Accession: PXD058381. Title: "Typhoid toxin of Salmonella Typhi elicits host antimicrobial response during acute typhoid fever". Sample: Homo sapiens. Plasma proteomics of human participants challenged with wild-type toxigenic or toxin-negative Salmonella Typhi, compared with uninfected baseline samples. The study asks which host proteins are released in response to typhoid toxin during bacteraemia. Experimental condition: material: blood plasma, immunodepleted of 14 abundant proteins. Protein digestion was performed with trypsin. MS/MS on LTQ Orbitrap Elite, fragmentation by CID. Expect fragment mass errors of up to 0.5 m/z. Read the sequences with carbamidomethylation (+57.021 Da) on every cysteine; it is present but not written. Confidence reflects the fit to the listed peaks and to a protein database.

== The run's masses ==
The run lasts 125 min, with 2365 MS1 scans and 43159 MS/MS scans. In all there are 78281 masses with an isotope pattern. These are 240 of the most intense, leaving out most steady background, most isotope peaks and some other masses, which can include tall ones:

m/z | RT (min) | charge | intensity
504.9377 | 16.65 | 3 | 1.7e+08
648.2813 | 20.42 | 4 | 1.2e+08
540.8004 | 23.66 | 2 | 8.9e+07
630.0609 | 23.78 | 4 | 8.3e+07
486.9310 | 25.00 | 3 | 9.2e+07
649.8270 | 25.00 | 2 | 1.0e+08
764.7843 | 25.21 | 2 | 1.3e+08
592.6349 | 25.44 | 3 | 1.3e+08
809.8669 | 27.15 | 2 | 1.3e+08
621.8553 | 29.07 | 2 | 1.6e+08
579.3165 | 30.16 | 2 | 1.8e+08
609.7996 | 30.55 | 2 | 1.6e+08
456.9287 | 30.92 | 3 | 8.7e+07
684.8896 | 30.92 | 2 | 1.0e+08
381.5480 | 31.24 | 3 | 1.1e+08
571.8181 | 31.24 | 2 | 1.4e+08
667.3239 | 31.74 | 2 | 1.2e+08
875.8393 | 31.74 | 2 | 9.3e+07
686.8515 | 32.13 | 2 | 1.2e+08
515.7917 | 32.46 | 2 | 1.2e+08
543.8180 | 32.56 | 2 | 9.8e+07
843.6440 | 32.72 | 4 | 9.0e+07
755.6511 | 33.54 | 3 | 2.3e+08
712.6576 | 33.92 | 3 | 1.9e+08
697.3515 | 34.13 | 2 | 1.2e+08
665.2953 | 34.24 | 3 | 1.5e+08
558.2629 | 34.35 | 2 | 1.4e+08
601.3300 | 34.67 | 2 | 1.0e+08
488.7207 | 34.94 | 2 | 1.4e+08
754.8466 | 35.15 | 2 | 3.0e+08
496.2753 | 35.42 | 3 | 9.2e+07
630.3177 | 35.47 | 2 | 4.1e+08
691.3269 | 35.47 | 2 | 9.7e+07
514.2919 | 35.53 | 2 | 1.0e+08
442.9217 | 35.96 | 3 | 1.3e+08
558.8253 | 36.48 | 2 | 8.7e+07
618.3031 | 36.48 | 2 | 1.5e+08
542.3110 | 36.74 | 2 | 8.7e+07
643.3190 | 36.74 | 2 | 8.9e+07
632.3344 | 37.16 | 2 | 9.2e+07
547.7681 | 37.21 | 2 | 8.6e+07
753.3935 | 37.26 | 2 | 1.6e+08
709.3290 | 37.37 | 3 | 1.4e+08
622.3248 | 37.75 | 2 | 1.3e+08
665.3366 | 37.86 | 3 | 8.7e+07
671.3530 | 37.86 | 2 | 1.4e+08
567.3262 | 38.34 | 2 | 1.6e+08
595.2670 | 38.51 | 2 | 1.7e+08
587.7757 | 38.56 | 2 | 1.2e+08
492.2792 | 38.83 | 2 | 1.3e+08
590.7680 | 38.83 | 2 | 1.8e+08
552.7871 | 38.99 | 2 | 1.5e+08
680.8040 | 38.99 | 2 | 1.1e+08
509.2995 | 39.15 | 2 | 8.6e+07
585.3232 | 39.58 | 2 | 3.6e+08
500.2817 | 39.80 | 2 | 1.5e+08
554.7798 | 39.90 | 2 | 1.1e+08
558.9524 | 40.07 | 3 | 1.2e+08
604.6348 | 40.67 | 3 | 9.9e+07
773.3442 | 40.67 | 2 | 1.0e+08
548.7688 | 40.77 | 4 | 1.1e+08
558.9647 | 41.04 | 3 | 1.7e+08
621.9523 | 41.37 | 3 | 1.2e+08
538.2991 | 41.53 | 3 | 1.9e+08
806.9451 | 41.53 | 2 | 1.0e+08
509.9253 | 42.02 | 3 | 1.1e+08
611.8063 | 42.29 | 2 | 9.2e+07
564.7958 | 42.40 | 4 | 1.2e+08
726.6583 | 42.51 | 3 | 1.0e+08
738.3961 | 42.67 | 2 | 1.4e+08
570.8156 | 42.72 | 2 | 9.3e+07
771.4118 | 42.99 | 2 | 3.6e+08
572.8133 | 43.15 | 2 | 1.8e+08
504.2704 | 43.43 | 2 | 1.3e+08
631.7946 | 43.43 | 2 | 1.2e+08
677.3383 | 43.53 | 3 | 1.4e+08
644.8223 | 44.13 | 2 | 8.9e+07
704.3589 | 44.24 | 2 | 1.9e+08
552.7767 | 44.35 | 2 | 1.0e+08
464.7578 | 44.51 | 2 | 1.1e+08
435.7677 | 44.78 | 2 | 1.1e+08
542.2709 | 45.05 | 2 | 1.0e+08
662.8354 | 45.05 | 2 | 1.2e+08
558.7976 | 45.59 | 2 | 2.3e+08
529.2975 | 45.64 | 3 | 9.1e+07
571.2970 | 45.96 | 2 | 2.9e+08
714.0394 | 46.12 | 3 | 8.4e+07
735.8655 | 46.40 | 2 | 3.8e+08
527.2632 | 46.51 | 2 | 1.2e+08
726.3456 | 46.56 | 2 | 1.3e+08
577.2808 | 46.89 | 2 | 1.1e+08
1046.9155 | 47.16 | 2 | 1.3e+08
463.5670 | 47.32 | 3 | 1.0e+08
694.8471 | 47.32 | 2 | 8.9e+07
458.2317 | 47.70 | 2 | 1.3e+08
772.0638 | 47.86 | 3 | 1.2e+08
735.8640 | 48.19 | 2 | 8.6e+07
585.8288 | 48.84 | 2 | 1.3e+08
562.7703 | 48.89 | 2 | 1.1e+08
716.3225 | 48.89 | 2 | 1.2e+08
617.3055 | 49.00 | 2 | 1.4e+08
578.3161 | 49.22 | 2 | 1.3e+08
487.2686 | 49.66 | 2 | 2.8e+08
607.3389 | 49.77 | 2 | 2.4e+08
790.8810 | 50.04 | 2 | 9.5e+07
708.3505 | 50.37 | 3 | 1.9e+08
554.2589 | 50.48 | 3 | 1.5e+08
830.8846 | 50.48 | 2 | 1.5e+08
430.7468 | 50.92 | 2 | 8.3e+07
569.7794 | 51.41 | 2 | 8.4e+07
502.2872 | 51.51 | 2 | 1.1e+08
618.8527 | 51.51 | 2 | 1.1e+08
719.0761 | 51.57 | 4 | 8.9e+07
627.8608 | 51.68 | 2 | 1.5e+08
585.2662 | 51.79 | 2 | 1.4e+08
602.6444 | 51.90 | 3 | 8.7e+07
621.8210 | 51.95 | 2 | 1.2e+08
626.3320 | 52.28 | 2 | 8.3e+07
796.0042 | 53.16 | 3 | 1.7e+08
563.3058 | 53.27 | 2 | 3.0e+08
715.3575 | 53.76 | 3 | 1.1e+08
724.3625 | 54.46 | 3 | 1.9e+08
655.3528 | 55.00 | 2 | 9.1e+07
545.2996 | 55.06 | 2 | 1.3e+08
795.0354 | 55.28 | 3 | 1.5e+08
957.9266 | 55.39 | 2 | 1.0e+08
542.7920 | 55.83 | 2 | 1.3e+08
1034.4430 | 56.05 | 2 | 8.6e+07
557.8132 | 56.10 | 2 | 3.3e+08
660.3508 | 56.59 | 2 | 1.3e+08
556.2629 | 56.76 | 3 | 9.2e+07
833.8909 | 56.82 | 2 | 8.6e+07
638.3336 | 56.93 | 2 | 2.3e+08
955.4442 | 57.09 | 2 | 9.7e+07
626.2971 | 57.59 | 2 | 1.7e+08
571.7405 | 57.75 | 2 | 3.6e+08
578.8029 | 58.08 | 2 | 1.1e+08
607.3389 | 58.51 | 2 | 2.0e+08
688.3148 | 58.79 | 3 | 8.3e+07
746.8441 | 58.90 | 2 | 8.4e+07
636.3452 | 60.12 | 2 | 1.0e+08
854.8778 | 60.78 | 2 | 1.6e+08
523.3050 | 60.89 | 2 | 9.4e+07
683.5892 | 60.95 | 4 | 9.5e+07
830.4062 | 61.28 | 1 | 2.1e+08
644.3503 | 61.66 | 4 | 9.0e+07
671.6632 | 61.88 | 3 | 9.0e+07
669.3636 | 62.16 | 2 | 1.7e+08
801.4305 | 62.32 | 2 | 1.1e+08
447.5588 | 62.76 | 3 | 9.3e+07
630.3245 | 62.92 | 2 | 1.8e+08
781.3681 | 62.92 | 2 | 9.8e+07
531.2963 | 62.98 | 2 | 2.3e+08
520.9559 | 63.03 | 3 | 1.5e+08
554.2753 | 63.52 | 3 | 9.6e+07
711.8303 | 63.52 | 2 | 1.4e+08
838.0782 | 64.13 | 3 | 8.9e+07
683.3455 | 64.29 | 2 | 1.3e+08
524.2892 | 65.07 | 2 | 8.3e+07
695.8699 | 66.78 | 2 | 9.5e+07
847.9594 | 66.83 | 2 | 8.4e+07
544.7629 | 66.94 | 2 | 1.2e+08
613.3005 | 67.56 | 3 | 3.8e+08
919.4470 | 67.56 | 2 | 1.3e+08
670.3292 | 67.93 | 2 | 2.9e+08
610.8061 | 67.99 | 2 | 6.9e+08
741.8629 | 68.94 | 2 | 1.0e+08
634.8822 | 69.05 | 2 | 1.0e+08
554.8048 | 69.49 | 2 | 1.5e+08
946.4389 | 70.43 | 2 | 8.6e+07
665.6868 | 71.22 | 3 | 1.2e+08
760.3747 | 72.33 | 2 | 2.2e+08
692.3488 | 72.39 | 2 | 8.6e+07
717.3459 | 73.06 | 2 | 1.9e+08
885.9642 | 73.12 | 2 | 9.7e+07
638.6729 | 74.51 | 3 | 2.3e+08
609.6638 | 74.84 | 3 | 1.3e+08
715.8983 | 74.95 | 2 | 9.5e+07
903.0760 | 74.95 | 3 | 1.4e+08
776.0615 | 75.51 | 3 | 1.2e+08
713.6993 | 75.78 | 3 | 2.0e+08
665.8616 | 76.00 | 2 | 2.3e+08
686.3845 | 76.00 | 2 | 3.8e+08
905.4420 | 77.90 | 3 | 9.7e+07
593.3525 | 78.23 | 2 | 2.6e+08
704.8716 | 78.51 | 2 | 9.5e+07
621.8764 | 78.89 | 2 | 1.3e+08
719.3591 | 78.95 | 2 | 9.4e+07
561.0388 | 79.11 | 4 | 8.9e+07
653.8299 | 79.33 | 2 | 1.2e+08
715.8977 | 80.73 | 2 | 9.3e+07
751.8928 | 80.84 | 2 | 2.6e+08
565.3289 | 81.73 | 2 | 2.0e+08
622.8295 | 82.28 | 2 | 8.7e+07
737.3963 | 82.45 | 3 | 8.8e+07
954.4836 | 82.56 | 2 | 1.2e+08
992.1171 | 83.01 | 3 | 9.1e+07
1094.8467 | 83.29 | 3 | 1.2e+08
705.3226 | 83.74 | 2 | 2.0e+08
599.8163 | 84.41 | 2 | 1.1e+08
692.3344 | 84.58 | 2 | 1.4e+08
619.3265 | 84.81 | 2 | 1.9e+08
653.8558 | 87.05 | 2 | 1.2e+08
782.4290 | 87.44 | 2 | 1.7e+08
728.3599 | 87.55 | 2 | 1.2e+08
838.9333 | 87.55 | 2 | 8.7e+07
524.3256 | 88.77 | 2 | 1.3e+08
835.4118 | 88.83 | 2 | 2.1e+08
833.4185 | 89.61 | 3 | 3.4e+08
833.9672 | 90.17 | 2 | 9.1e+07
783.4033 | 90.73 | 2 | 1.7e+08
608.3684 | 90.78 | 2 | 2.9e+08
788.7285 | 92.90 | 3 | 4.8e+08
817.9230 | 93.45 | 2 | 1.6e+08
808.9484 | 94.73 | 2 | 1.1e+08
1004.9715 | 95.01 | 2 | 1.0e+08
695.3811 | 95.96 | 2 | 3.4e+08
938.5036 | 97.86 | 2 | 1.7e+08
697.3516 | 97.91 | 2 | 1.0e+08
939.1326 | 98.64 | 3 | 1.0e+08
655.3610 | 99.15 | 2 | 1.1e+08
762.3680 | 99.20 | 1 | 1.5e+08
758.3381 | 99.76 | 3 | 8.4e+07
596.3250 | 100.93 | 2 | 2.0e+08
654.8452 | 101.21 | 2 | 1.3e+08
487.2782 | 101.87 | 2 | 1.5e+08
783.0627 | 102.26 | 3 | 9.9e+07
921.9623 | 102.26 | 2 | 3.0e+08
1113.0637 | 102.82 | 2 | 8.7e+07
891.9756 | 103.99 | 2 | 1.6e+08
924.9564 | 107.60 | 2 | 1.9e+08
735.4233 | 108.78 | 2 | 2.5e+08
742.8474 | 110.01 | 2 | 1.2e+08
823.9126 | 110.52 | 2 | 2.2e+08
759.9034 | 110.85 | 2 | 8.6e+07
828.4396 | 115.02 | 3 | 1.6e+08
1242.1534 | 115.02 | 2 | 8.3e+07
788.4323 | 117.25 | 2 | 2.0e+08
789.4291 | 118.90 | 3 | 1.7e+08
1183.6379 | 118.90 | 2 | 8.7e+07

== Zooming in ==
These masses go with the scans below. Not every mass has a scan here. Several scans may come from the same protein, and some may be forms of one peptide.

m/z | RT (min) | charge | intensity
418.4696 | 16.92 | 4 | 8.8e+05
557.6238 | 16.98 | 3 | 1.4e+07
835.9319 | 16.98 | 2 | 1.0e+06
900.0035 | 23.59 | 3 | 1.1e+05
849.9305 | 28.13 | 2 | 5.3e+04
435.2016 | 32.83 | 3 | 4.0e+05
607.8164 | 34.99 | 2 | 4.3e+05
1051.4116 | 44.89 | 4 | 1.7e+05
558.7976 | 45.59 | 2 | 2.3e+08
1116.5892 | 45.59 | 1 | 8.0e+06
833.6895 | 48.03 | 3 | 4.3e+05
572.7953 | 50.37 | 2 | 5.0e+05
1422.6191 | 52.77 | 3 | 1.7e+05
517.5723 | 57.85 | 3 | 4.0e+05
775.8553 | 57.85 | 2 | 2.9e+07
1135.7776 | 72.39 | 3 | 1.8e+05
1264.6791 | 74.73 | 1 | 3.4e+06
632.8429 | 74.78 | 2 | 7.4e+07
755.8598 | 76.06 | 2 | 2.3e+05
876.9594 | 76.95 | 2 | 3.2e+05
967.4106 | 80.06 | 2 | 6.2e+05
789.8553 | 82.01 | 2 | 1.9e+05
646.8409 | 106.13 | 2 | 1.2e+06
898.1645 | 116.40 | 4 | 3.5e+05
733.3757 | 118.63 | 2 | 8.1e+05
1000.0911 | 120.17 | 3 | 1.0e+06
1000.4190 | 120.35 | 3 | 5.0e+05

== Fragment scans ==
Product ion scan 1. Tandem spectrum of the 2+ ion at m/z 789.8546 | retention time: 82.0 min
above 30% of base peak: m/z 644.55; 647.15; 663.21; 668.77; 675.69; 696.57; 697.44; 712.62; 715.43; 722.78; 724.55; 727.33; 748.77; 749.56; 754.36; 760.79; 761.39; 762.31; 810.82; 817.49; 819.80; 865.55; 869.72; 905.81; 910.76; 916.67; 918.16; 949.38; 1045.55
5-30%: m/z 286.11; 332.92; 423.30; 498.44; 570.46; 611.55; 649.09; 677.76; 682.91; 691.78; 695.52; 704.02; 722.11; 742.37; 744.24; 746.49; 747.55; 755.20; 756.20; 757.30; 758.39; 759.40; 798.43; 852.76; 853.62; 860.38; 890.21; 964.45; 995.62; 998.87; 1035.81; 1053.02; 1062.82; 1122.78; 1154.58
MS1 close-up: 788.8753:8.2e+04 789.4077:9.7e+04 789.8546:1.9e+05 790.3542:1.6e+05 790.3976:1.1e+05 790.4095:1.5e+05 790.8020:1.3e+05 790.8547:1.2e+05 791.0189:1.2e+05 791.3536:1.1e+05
Annotated peaks:
423.30,y3 +YLK
570.46,y4 +F
817.49,y6 +CS
916.67,y7 +V
1045.55,y8 +E
663.21,b6
744.24,b7-H2O
Proposed sequence: (fo)-TSTSEEVCSFYLK - speculative, 20% / TSTS(fo)EEVCSFYLK - speculative, 10%
Too few site-determining ions to place the modification firmly.

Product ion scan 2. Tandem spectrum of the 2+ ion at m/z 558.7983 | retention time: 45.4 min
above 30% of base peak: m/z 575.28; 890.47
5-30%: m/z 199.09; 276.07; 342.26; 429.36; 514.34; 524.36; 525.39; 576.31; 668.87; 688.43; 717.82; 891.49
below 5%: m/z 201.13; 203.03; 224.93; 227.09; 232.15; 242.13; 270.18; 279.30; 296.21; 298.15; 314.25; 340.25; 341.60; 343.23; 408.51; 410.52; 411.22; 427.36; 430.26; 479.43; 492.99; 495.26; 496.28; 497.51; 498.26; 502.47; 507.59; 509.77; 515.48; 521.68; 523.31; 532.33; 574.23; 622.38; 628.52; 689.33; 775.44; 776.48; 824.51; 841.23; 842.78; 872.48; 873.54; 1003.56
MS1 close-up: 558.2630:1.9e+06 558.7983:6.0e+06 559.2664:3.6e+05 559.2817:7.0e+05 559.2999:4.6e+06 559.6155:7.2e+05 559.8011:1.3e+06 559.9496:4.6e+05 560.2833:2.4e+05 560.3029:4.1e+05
Annotated peaks:
276.07,y2 +TR
575.28,y5 +PSD
688.43,y6 +L
775.44,y7 +S
890.47,y8 +D
342.26,b3 +LLD
429.36,b4 +S
411.22,b4-H2O
524.36,b5-H2O
199.09,a2
314.25,a3
514.34,a5
430.26,b4 M+1
525.39,b5-H2O M+1
576.31,y5 M+1
689.33,y6 M+1
891.49,y8 M+1
Proposed sequence: LLDSLPSDTR - firm, 99%

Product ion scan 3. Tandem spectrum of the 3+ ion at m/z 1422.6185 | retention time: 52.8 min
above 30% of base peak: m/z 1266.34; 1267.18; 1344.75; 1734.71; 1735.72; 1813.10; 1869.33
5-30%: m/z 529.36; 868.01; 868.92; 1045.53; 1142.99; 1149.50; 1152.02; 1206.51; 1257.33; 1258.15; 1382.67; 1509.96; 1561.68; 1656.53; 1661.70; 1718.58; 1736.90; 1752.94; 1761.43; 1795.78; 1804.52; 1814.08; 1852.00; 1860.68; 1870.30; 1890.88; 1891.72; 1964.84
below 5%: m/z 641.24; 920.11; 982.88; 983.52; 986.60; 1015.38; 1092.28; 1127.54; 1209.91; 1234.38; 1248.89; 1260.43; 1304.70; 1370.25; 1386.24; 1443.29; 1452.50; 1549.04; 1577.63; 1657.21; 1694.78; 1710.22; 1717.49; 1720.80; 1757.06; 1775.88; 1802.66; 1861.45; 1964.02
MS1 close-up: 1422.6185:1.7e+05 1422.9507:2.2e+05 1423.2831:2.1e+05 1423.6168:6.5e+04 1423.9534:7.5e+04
Annotated peaks:
529.36,y4
1452.50,y11
1734.71,y14 +PQG
868.01,y14 2+
1964.02,y16 +ND
1656.53,y27 2+
1720.80,y28 2+ +E
1813.10,y30 2+ +PS
1344.75,y34 3+
641.24,b6
1382.67,b13
1045.53,b18 2+
1266.34,b22 2+
1710.22,b29 2+
1257.33,b22-H2O 2+
1735.72,y14 M+1
1964.84,y16 M+1
Proposed sequence: FSPATHPSEGLEENYCRNPDNDPQGPWCYTTDPEKR selected as M+1 - speculative, 35% / FSPATHPSEGLEENYCRNPDN(deam)DPQGPWCYTTDPEKR - speculative, 15% / FSPATHPSEGLEENYCRN(deam)PDNDPQGPWCYTTDPEKR - speculative, 10% / FSPATHPSEGLEEN(deam)YCRNPDNDPQGPWCYTTDPEKR - speculative, 10%

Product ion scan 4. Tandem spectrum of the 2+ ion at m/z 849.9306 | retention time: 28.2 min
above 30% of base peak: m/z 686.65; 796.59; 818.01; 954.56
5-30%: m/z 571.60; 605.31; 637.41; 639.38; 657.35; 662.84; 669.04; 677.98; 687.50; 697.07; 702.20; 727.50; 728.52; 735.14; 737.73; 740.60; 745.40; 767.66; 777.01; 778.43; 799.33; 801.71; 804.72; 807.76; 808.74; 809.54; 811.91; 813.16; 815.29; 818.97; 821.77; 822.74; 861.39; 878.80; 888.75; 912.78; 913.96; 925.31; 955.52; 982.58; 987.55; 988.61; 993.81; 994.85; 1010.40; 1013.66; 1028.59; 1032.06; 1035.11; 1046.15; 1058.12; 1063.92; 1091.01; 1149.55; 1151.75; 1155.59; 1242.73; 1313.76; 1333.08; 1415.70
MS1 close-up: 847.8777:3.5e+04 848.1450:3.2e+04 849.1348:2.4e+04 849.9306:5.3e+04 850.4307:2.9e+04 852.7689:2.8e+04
Annotated peaks: -
Proposed sequence: not identified

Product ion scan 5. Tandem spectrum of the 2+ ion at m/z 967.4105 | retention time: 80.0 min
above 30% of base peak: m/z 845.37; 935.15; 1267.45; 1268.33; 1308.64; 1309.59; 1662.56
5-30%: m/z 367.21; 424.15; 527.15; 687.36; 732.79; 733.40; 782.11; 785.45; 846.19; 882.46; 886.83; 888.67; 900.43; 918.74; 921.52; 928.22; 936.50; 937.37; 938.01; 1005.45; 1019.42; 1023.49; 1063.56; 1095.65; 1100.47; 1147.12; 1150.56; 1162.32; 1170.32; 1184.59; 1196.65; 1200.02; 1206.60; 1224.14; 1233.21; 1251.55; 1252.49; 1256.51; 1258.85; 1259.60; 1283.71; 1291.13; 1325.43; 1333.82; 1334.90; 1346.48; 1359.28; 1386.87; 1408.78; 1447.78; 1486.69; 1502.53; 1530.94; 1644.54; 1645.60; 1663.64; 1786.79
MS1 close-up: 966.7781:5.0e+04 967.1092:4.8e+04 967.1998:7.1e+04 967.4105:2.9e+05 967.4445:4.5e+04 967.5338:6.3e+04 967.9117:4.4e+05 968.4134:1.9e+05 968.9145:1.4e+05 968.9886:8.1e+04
Annotated peaks:
1251.55,y10
1308.64,y11 +G
527.15,b5
1023.49,b10
1346.48,b12 +CY
1447.78,b13 +T
1662.56,b15 +TN
733.40,y6-H2O
1005.45,b10-H2O
1252.49,y10 M+1
1663.64,b15 M+1
Proposed sequence: (fo)-NPDGDVGGPWCYTTNPR - tentative, 40%

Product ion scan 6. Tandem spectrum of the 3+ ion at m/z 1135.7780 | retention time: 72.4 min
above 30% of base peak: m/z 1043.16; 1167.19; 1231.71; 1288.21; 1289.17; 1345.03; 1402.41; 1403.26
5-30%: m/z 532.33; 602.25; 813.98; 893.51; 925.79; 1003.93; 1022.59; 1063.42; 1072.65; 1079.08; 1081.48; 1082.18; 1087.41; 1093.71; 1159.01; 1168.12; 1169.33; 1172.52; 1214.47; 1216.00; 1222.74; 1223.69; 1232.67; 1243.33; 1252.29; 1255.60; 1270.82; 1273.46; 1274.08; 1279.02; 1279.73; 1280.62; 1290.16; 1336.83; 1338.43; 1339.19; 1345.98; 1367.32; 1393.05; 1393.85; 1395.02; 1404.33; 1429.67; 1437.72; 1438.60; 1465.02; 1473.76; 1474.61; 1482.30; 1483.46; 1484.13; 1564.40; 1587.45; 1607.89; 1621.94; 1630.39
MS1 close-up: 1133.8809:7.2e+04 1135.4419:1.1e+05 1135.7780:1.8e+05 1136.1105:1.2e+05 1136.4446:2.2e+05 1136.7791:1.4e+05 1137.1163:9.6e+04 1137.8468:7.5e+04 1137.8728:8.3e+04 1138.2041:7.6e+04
Annotated peaks:
532.33,y5
893.51,y15 2+
1022.59,y17 2+ +EE
1087.41,y18 2+ +E
1167.19,y19 2+ +C
1231.71,y20 2+ +E
1288.21,y21 2+ +L
1345.03,y22 2+ +I
1402.41,y23 2+ +D
1482.30,y24 2+ +C
1043.16,y25 3+ +Y
602.25,b4
1072.65,b8
1279.02,y21-H2O 2+
1393.05,y23-H2O 2+
1214.47,b9-H2O
Proposed sequence: YDYCDILECEEECMHCSGENYDGKISK selected as M+1 - tentative, 55% / YDYCDILECEEECMHCSGEN(deam)YDGKISK - speculative, 30%
The extra dalton could be deamidation or an isotope peak.

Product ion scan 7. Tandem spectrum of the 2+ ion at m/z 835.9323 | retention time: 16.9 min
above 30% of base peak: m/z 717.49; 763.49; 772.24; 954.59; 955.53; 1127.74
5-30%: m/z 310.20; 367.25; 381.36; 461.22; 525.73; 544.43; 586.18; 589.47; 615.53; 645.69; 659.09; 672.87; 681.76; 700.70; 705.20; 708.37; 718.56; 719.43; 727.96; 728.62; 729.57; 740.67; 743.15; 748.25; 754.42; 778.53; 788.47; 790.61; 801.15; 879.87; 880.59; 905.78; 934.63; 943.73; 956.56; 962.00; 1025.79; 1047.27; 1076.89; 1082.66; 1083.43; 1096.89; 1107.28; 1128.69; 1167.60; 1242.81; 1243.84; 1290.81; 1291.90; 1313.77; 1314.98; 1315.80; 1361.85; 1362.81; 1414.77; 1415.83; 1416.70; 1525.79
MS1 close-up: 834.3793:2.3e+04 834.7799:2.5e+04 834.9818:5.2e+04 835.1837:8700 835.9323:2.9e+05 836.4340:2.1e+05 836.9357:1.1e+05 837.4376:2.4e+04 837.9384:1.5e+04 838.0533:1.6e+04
Annotated peaks:
310.20,y2 +YK
381.36,y3 +A
544.43,y4 +Y
615.53,y5 +A
728.62,y6 +I
954.59,y8 +PE
1082.66,y9 +K
1242.81,y10 +C
1313.77,y11 +A
1414.77,y12 +T
772.24,y13 2+ +Q
589.47,b5
717.49,b6 +K
943.73,b8 +PE
1127.74,b10 +IA
1290.81,b11 +Y
1361.85,b12 +A
718.56,b6 M+1
955.53,y8 M+1
1128.69,b10 M+1
1243.84,y10 M+1
1291.90,b11 M+1
1362.81,b12 M+1
1415.83,y12 M+1
Proposed sequence: KQTACKPEIAYAYK - firm, 99%

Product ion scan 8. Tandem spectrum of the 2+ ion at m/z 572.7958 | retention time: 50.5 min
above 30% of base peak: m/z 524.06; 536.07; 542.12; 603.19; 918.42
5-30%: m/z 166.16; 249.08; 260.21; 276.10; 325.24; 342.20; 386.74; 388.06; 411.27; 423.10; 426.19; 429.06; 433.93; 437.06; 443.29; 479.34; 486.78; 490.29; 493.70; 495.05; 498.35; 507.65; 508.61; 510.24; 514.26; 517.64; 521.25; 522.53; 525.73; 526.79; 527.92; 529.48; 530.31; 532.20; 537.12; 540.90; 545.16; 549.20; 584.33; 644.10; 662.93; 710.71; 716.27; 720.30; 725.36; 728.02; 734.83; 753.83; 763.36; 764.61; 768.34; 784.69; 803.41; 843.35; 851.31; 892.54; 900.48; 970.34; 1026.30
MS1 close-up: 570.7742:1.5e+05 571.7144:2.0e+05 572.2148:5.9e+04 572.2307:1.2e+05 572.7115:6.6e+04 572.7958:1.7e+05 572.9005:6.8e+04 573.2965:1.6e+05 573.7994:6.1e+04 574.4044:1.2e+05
Against scan 2, this peptide measures about 27.99 Da heavier. Recurring here: that scan's b3, b4 and y2. Shifted by that mass: scan 2's y5 to 603.19, y6 to 716.27, y7 to 803.41, y8 to 918.42.
Annotated peaks:
276.10,y2 +TR
603.19,y5 +PS(fo)D
716.27,y6 +L
803.41,y7 +S
918.42,y8 +D
342.20,b3 +LLD
429.06,b4 +S
542.12,b5 +L
970.34,b9
900.48,y8-H2O
411.27,b4-H2O
851.31,b8-H2O
514.26,a5
Proposed sequence: LLDSLPS(fo)DTR - good, 85%

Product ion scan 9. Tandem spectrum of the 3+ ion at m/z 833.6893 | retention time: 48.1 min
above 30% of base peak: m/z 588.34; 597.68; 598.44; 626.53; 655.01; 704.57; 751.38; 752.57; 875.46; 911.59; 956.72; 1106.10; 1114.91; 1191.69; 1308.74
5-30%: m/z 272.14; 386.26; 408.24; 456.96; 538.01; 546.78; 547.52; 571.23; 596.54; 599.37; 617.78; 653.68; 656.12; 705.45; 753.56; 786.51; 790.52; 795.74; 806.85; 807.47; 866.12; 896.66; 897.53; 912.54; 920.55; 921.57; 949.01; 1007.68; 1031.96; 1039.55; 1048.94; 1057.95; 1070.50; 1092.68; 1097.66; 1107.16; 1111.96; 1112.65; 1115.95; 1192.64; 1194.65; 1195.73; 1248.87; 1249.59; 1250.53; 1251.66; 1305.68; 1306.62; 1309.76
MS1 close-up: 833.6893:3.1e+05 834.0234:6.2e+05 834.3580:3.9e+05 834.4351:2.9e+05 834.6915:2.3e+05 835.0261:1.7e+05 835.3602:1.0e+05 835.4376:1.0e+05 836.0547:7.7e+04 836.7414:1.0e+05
Annotated peaks:
272.14,y2 +PR
386.26,y3 +N
588.34,y5 +TT
751.38,y6 +Y
911.59,y7 +C
1097.66,y8 +W
1194.65,y9 +P
1251.66,y10 +G
626.53,y10 2+
1308.74,y11 +G
655.01,y11 2+
704.57,y12 2+ +V
790.52,y14 2+ +GD
896.66,y16 2+ +PD
1031.96,y18 2+ +RN
1111.96,y19 2+ +C
920.55,b7
1092.68,b9 +GD
546.78,b9 2+
1191.69,b10 +V
596.54,b10 2+
1305.68,b12 +GG
653.68,b12 2+
956.72,b16 2+
1114.91,b19 2+ +TTN
866.12,b15-H2O 2+
752.57,y6 M+1
912.54,y7 M+1
1192.64,b10 M+1
1195.73,y9 M+1
1306.62,b12 M+1
1309.76,y11 M+1
Proposed sequence: NYCRNPDGDVGGPWCYTTNPR - firm, 99%

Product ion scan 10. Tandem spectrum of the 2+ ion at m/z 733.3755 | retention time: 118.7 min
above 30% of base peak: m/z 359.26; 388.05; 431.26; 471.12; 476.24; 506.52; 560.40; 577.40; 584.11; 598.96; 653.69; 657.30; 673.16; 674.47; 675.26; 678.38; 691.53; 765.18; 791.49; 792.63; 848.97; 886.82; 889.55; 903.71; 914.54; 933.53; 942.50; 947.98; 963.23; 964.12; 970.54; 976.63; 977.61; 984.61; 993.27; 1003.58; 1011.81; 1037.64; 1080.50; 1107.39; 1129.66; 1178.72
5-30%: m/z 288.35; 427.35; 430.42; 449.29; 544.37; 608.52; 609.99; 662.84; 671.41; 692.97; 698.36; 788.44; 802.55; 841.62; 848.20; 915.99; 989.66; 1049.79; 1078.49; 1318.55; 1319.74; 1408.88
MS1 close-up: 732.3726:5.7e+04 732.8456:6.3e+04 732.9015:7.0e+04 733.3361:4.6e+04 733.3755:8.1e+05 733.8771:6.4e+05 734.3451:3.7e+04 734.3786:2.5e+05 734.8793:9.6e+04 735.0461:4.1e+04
Annotated peaks:
288.35,y2 +LR
359.26,y3 +A
506.52,y4 +F
577.40,y5 +A
678.38,y6 +T
791.49,y7 +L
977.61,y8 +W
1078.49,y9 +T
662.84,y12 2+ +SAS
388.05,b5
788.44,b8 +TWL
889.55,b9 +T
1178.72,b12 +AFA
609.99,y11-H2O 2+
Proposed sequence: (fo)-GGSASTWLTAFALR - good, 85%

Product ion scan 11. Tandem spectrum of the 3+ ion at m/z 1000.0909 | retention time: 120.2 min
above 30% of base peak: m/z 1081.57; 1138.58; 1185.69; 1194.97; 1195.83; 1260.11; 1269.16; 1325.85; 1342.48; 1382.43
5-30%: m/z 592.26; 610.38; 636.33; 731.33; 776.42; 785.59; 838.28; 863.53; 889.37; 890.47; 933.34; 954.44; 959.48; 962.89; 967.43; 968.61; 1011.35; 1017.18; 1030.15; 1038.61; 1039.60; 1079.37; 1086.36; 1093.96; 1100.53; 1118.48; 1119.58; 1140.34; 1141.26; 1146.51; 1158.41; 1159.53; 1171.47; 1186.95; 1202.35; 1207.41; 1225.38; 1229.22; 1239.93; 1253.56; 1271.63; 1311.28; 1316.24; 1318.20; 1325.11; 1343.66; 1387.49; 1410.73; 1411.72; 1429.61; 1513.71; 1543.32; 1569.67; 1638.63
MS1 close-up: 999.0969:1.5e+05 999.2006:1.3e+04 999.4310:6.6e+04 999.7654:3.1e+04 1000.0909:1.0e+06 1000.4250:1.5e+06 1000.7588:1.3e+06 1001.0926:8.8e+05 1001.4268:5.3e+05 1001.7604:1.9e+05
Annotated peaks:
610.38,y5
838.28,y7 +DI
967.43,y8 +E
1038.61,y9 +A
1185.69,y10 +F
1429.61,y12 +DE
1011.35,b9
1158.41,b10 +F
1271.63,b11 +L
1342.48,b12 +A
1569.67,b14 +NL
785.59,b14 2+
1138.58,b20 2+
1194.97,b21 2+ +I
1325.11,b23 2+ +FL
1382.43,b24 2+ +N
1410.73,b25 2+ +G
592.26,y5-H2O
1253.56,b11-H2O
776.42,b14-H2O 2+
1316.24,b23-H2O 2+
968.61,y8 M+1
1039.60,y9 M+1
1159.53,b10 M+1
1343.66,b12 M+1
Proposed sequence: DTTCSSCQAFLANLDEFAEDIFLNGC - good, 90%

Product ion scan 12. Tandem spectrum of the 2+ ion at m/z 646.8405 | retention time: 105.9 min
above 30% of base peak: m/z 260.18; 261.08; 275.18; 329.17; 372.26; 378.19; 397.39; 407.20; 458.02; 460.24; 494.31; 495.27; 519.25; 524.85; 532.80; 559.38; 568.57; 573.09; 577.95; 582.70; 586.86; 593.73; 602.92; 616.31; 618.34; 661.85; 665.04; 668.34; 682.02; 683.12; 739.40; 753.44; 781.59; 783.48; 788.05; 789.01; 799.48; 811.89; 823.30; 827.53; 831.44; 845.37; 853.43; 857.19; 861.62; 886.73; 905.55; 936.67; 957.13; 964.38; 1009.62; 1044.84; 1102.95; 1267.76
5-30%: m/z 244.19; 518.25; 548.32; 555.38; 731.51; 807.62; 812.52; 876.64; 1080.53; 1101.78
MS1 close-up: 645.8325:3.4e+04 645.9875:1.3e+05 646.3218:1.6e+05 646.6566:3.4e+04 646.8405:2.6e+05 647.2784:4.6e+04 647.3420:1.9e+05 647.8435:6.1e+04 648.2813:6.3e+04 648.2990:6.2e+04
Annotated peaks: -
Proposed sequence: unknown

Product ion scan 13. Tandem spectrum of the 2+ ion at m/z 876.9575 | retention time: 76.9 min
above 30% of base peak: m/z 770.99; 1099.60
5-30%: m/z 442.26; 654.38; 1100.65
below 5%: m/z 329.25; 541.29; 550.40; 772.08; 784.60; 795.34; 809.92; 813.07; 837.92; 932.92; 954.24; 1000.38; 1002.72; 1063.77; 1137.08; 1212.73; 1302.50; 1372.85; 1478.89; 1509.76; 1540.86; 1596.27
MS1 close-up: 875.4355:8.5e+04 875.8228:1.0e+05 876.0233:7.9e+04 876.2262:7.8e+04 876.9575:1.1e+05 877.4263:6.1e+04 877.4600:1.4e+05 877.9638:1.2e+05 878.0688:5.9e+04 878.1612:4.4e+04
Annotated peaks:
442.26,y4
1099.60,y10
1372.85,y12 +CL
770.99,y14 2+ +PA
654.38,b6
1100.65,y10 M+1
Proposed sequence: VIPACLPSPNYVVAD(-h2o)R - speculative, 35%

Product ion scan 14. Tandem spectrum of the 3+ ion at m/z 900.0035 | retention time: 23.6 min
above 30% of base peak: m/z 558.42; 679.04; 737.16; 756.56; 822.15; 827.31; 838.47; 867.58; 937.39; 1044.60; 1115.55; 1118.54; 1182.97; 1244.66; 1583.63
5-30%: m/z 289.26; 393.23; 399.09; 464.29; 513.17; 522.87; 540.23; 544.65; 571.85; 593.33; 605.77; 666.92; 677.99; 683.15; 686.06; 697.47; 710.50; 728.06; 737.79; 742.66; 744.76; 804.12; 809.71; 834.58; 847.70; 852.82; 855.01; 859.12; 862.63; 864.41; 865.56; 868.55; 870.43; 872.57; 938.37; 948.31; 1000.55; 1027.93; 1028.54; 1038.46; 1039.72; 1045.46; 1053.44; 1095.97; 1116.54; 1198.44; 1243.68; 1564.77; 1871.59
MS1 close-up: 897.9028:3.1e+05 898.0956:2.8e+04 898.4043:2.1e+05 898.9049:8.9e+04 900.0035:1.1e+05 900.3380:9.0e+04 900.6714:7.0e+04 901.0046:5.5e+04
Annotated peaks: -
Proposed sequence: no reliable match

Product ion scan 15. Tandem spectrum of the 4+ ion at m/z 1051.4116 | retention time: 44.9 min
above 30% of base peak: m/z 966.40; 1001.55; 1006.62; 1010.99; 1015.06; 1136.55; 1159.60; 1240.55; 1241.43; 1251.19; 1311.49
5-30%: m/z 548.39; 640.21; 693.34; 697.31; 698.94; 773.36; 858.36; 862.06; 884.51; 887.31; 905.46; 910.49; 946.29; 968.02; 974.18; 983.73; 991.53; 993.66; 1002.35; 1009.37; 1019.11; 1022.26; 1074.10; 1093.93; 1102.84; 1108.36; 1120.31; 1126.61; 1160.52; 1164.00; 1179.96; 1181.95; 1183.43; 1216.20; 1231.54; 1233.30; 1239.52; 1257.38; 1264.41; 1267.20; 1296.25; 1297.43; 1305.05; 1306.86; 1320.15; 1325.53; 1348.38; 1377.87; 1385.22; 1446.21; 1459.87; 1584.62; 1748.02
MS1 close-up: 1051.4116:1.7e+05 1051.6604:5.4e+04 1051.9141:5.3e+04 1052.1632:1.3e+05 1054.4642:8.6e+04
Annotated peaks: -
Proposed sequence: not identified

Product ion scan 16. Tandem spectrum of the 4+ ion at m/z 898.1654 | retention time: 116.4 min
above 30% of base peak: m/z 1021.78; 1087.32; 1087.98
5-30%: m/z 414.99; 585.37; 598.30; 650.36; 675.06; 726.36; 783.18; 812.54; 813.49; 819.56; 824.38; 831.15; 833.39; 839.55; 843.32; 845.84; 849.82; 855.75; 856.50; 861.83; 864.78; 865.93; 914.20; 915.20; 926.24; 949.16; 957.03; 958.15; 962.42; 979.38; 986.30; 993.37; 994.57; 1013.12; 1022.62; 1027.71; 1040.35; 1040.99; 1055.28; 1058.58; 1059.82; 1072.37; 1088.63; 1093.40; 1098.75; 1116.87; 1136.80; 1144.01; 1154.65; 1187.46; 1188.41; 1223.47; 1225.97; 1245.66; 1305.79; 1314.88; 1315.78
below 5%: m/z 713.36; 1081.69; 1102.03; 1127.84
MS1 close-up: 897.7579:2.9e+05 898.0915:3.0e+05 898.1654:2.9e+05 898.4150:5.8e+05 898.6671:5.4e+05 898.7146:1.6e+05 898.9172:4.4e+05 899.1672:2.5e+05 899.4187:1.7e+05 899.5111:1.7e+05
Annotated peaks:
1058.58,y9
1187.46,y10 +E
957.03,y17 2+
1314.88,y24 2+
962.42,b10
783.18,b16 2+
839.55,b17 2+ +L
986.30,b20-H2O 2+
1188.41,y10 M+1
Proposed sequence: CSGTEASVVAPPPVVLLPDVETPSEEDCMFGN(deam)GK - tentative, 45%

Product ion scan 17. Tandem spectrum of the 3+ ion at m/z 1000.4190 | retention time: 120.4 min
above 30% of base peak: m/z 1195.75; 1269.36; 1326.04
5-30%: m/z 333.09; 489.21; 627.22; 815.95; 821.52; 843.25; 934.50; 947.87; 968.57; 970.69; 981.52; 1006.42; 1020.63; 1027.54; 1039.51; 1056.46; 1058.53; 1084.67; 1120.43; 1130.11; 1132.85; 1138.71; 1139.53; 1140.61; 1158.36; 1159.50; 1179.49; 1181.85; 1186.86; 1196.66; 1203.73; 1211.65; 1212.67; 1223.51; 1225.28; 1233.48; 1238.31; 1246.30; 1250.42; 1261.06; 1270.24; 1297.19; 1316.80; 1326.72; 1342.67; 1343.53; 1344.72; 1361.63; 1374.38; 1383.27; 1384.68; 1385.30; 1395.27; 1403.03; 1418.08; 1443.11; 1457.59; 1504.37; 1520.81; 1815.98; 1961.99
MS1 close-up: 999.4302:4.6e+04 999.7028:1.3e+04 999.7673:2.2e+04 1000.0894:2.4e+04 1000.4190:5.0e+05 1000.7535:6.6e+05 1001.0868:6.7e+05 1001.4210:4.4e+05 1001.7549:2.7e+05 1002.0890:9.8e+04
Annotated peaks:
1158.36,b10
1342.67,b12 +LA
1457.59,b13 +N(deam)
843.25,b15 2+ +LD
1961.99,b17 +EF
981.52,b17 2+
1195.75,b21 2+
1269.36,b22 2+ +F
1326.04,b23 2+ +L
333.09,y3-NH3
1130.11,b20-H2O 2+
1316.80,b23-H2O 2+
1159.50,b10 M+1
Proposed sequence: DTTCSSCQAFLAN(deam)LDEFAEDIFLNGC - tentative, 40% / DTTCSSCQ(deam)AFLANLDEFAEDIFLNGC - speculative, 10%
Too few site-determining ions to place the modification firmly.

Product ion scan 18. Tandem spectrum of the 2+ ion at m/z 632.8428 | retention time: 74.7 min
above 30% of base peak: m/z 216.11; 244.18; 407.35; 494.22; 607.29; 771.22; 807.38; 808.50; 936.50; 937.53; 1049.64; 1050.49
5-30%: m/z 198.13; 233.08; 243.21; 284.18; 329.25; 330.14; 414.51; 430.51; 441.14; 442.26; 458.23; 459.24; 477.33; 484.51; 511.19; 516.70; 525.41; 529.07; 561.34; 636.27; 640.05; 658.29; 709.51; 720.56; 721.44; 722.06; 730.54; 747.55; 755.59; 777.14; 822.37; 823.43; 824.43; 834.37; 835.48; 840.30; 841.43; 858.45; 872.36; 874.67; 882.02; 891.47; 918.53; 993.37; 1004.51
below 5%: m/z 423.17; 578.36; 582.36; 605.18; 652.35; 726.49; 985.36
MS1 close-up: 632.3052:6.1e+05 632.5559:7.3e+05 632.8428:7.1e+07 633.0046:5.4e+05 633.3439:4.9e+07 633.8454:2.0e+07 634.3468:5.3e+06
Annotated peaks:
244.18,y2 +PK
407.35,y3 +Y
494.22,y4 +S
607.29,y5 +L
720.56,y6 +I
807.38,y7 +S
936.50,y8 +E
1049.64,y9 +L
525.41,y9 2+
582.36,y10 2+ +N
216.11,b2 +TN
329.25,b3 +L
458.23,b4 +E
658.29,b6 +SI
771.22,b7 +L
858.45,b8 +S
477.33,y4-NH3
918.53,y8-H2O
198.13,b2-H2O
441.14,b4-NH3
840.30,b8-H2O
1004.51,b9-NH3
442.26,b4-NH3 M+1
808.50,y7 M+1
937.53,y8 M+1
1050.49,y9 M+1
Proposed sequence: TNLESILSYPK - firm, 99%

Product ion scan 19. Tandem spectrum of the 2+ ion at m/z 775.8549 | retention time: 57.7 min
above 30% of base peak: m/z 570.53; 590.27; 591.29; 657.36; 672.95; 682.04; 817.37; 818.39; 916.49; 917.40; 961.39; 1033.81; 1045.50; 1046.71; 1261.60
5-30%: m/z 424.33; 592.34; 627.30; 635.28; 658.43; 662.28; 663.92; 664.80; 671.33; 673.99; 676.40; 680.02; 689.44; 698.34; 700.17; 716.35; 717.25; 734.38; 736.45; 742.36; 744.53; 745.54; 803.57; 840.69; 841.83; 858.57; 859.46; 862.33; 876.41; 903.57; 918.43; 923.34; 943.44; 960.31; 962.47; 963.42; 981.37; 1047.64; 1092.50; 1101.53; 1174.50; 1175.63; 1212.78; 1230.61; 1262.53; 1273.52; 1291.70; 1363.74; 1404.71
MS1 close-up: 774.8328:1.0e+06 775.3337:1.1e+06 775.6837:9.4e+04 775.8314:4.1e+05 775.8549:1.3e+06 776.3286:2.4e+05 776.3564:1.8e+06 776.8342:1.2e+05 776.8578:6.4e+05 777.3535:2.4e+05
Annotated peaks:
570.53,y4
657.36,y5 +S
817.37,y6 +C
916.49,y7 +V
1045.50,y8 +E
1174.50,y9 +E
1261.60,y10 +S
682.04,y11 2+ +T
635.28,b6
734.38,b7 +V
981.37,b9 +CS
1404.71,b12 +FYL
716.35,b7-H2O
876.41,b8-H2O
963.42,b9-H2O
1273.52,b11-H2O
658.43,y5 M+1
818.39,y6 M+1
917.40,y7 M+1
1262.53,y10 M+1
Proposed sequence: TSTSEEVCSFYLK - firm, 99%

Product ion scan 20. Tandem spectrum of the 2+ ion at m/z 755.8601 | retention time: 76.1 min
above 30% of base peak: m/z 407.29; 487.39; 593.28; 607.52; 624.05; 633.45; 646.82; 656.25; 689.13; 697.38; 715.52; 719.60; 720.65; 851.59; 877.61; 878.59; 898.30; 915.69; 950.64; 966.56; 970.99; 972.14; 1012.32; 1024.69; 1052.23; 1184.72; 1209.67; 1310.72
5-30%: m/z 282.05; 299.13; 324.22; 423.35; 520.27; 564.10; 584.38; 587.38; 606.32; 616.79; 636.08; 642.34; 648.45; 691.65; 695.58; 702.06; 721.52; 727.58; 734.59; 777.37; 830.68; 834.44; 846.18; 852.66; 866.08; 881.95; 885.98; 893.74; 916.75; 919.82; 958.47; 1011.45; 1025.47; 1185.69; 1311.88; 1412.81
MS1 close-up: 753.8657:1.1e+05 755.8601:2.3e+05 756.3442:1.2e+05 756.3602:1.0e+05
Annotated peaks:
407.29,y3 +MEK
520.27,y4 +I
607.52,y5 +S
720.65,y6 +L
851.59,y7 +M
966.56,y8 +D
1209.67,y10 +S(fo)Q
1310.72,y11 +T
656.25,y11 2+
834.44,y7-NH3
642.34,b6-H2O
852.66,y7 M+1
1311.88,y11 M+1
Proposed sequence: VTTS(fo)QDMLSIMEK - good, 85%

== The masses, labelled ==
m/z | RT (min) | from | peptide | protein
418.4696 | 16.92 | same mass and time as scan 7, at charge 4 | KQTACKPEIAYAYK | C5
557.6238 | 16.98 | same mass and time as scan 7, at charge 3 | KQTACKPEIAYAYK | C5
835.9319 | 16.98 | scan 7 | KQTACKPEIAYAYK | C5
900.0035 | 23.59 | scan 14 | unassigned | -
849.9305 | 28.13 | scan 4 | unassigned | -
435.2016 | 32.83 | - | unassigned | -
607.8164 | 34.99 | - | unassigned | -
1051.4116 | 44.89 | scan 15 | unassigned | -
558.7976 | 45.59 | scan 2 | LLDSLPSDTR | SERPING1
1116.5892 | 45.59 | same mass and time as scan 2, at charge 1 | LLDSLPSDTR | SERPING1
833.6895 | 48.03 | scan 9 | NYCRNPDGDVGGPWCYTTNPR | PLG
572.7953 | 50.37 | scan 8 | LLDSLPS(fo)DTR | SERPING1
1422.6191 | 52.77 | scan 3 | FSPATHPSEGLEENYCRNPDNDPQGPWCYTTDPEKR selected as M+1 (only a guess) | PLG, if the peptide is right
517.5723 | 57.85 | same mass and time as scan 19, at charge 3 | TSTSEEVCSFYLK | C5
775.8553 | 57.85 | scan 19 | TSTSEEVCSFYLK | C5
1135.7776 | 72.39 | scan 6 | YDYCDILECEEECMHCSGENYDGKISK selected as M+1 (uncertain) | PLG, if the peptide is right
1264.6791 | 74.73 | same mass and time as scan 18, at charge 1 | TNLESILSYPK | SERPING1
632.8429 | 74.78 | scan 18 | TNLESILSYPK | SERPING1
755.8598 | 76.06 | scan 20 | VTTS(fo)QDMLSIMEK | SERPING1
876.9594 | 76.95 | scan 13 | VIPACLPSPNYVVAD(-h2o)R (only a guess) | PLG, if the peptide is right
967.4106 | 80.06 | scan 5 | (fo)-NPDGDVGGPWCYTTNPR (only a guess) | PLG, if the peptide is right
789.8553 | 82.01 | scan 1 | (fo)-TSTSEEVCSFYLK (only a guess) | C5, if the peptide is right
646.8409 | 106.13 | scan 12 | unassigned | -
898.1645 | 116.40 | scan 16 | CSGTEASVVAPPPVVLLPDVETPSEEDCMFGN(deam)GK (only a guess) | PLG, if the peptide is right
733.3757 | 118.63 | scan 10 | (fo)-GGSASTWLTAFALR | C5
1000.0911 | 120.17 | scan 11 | DTTCSSCQAFLANLDEFAEDIFLNGC | C5
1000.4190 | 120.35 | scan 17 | DTTCSSCQAFLAN(deam)LDEFAEDIFLNGC (only a guess) | C5, if the peptide is right

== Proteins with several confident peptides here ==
- Scans 2, 8, 18 and 20: 3 peptides of Plasma protease C1 inhibitor (SERPING1, P05155). These scans cover residues 191-201, 277-286 and 403-415 of its 500 residues.
- Scans 7, 10, 11 and 19: 4 peptides of Complement C5 (C5, P01031). These scans cover residues 1071-1084, 1368-1380, 1549-1562 and 1651-1676 of its 1676 residues. Scans 1 and 17 may belong here too.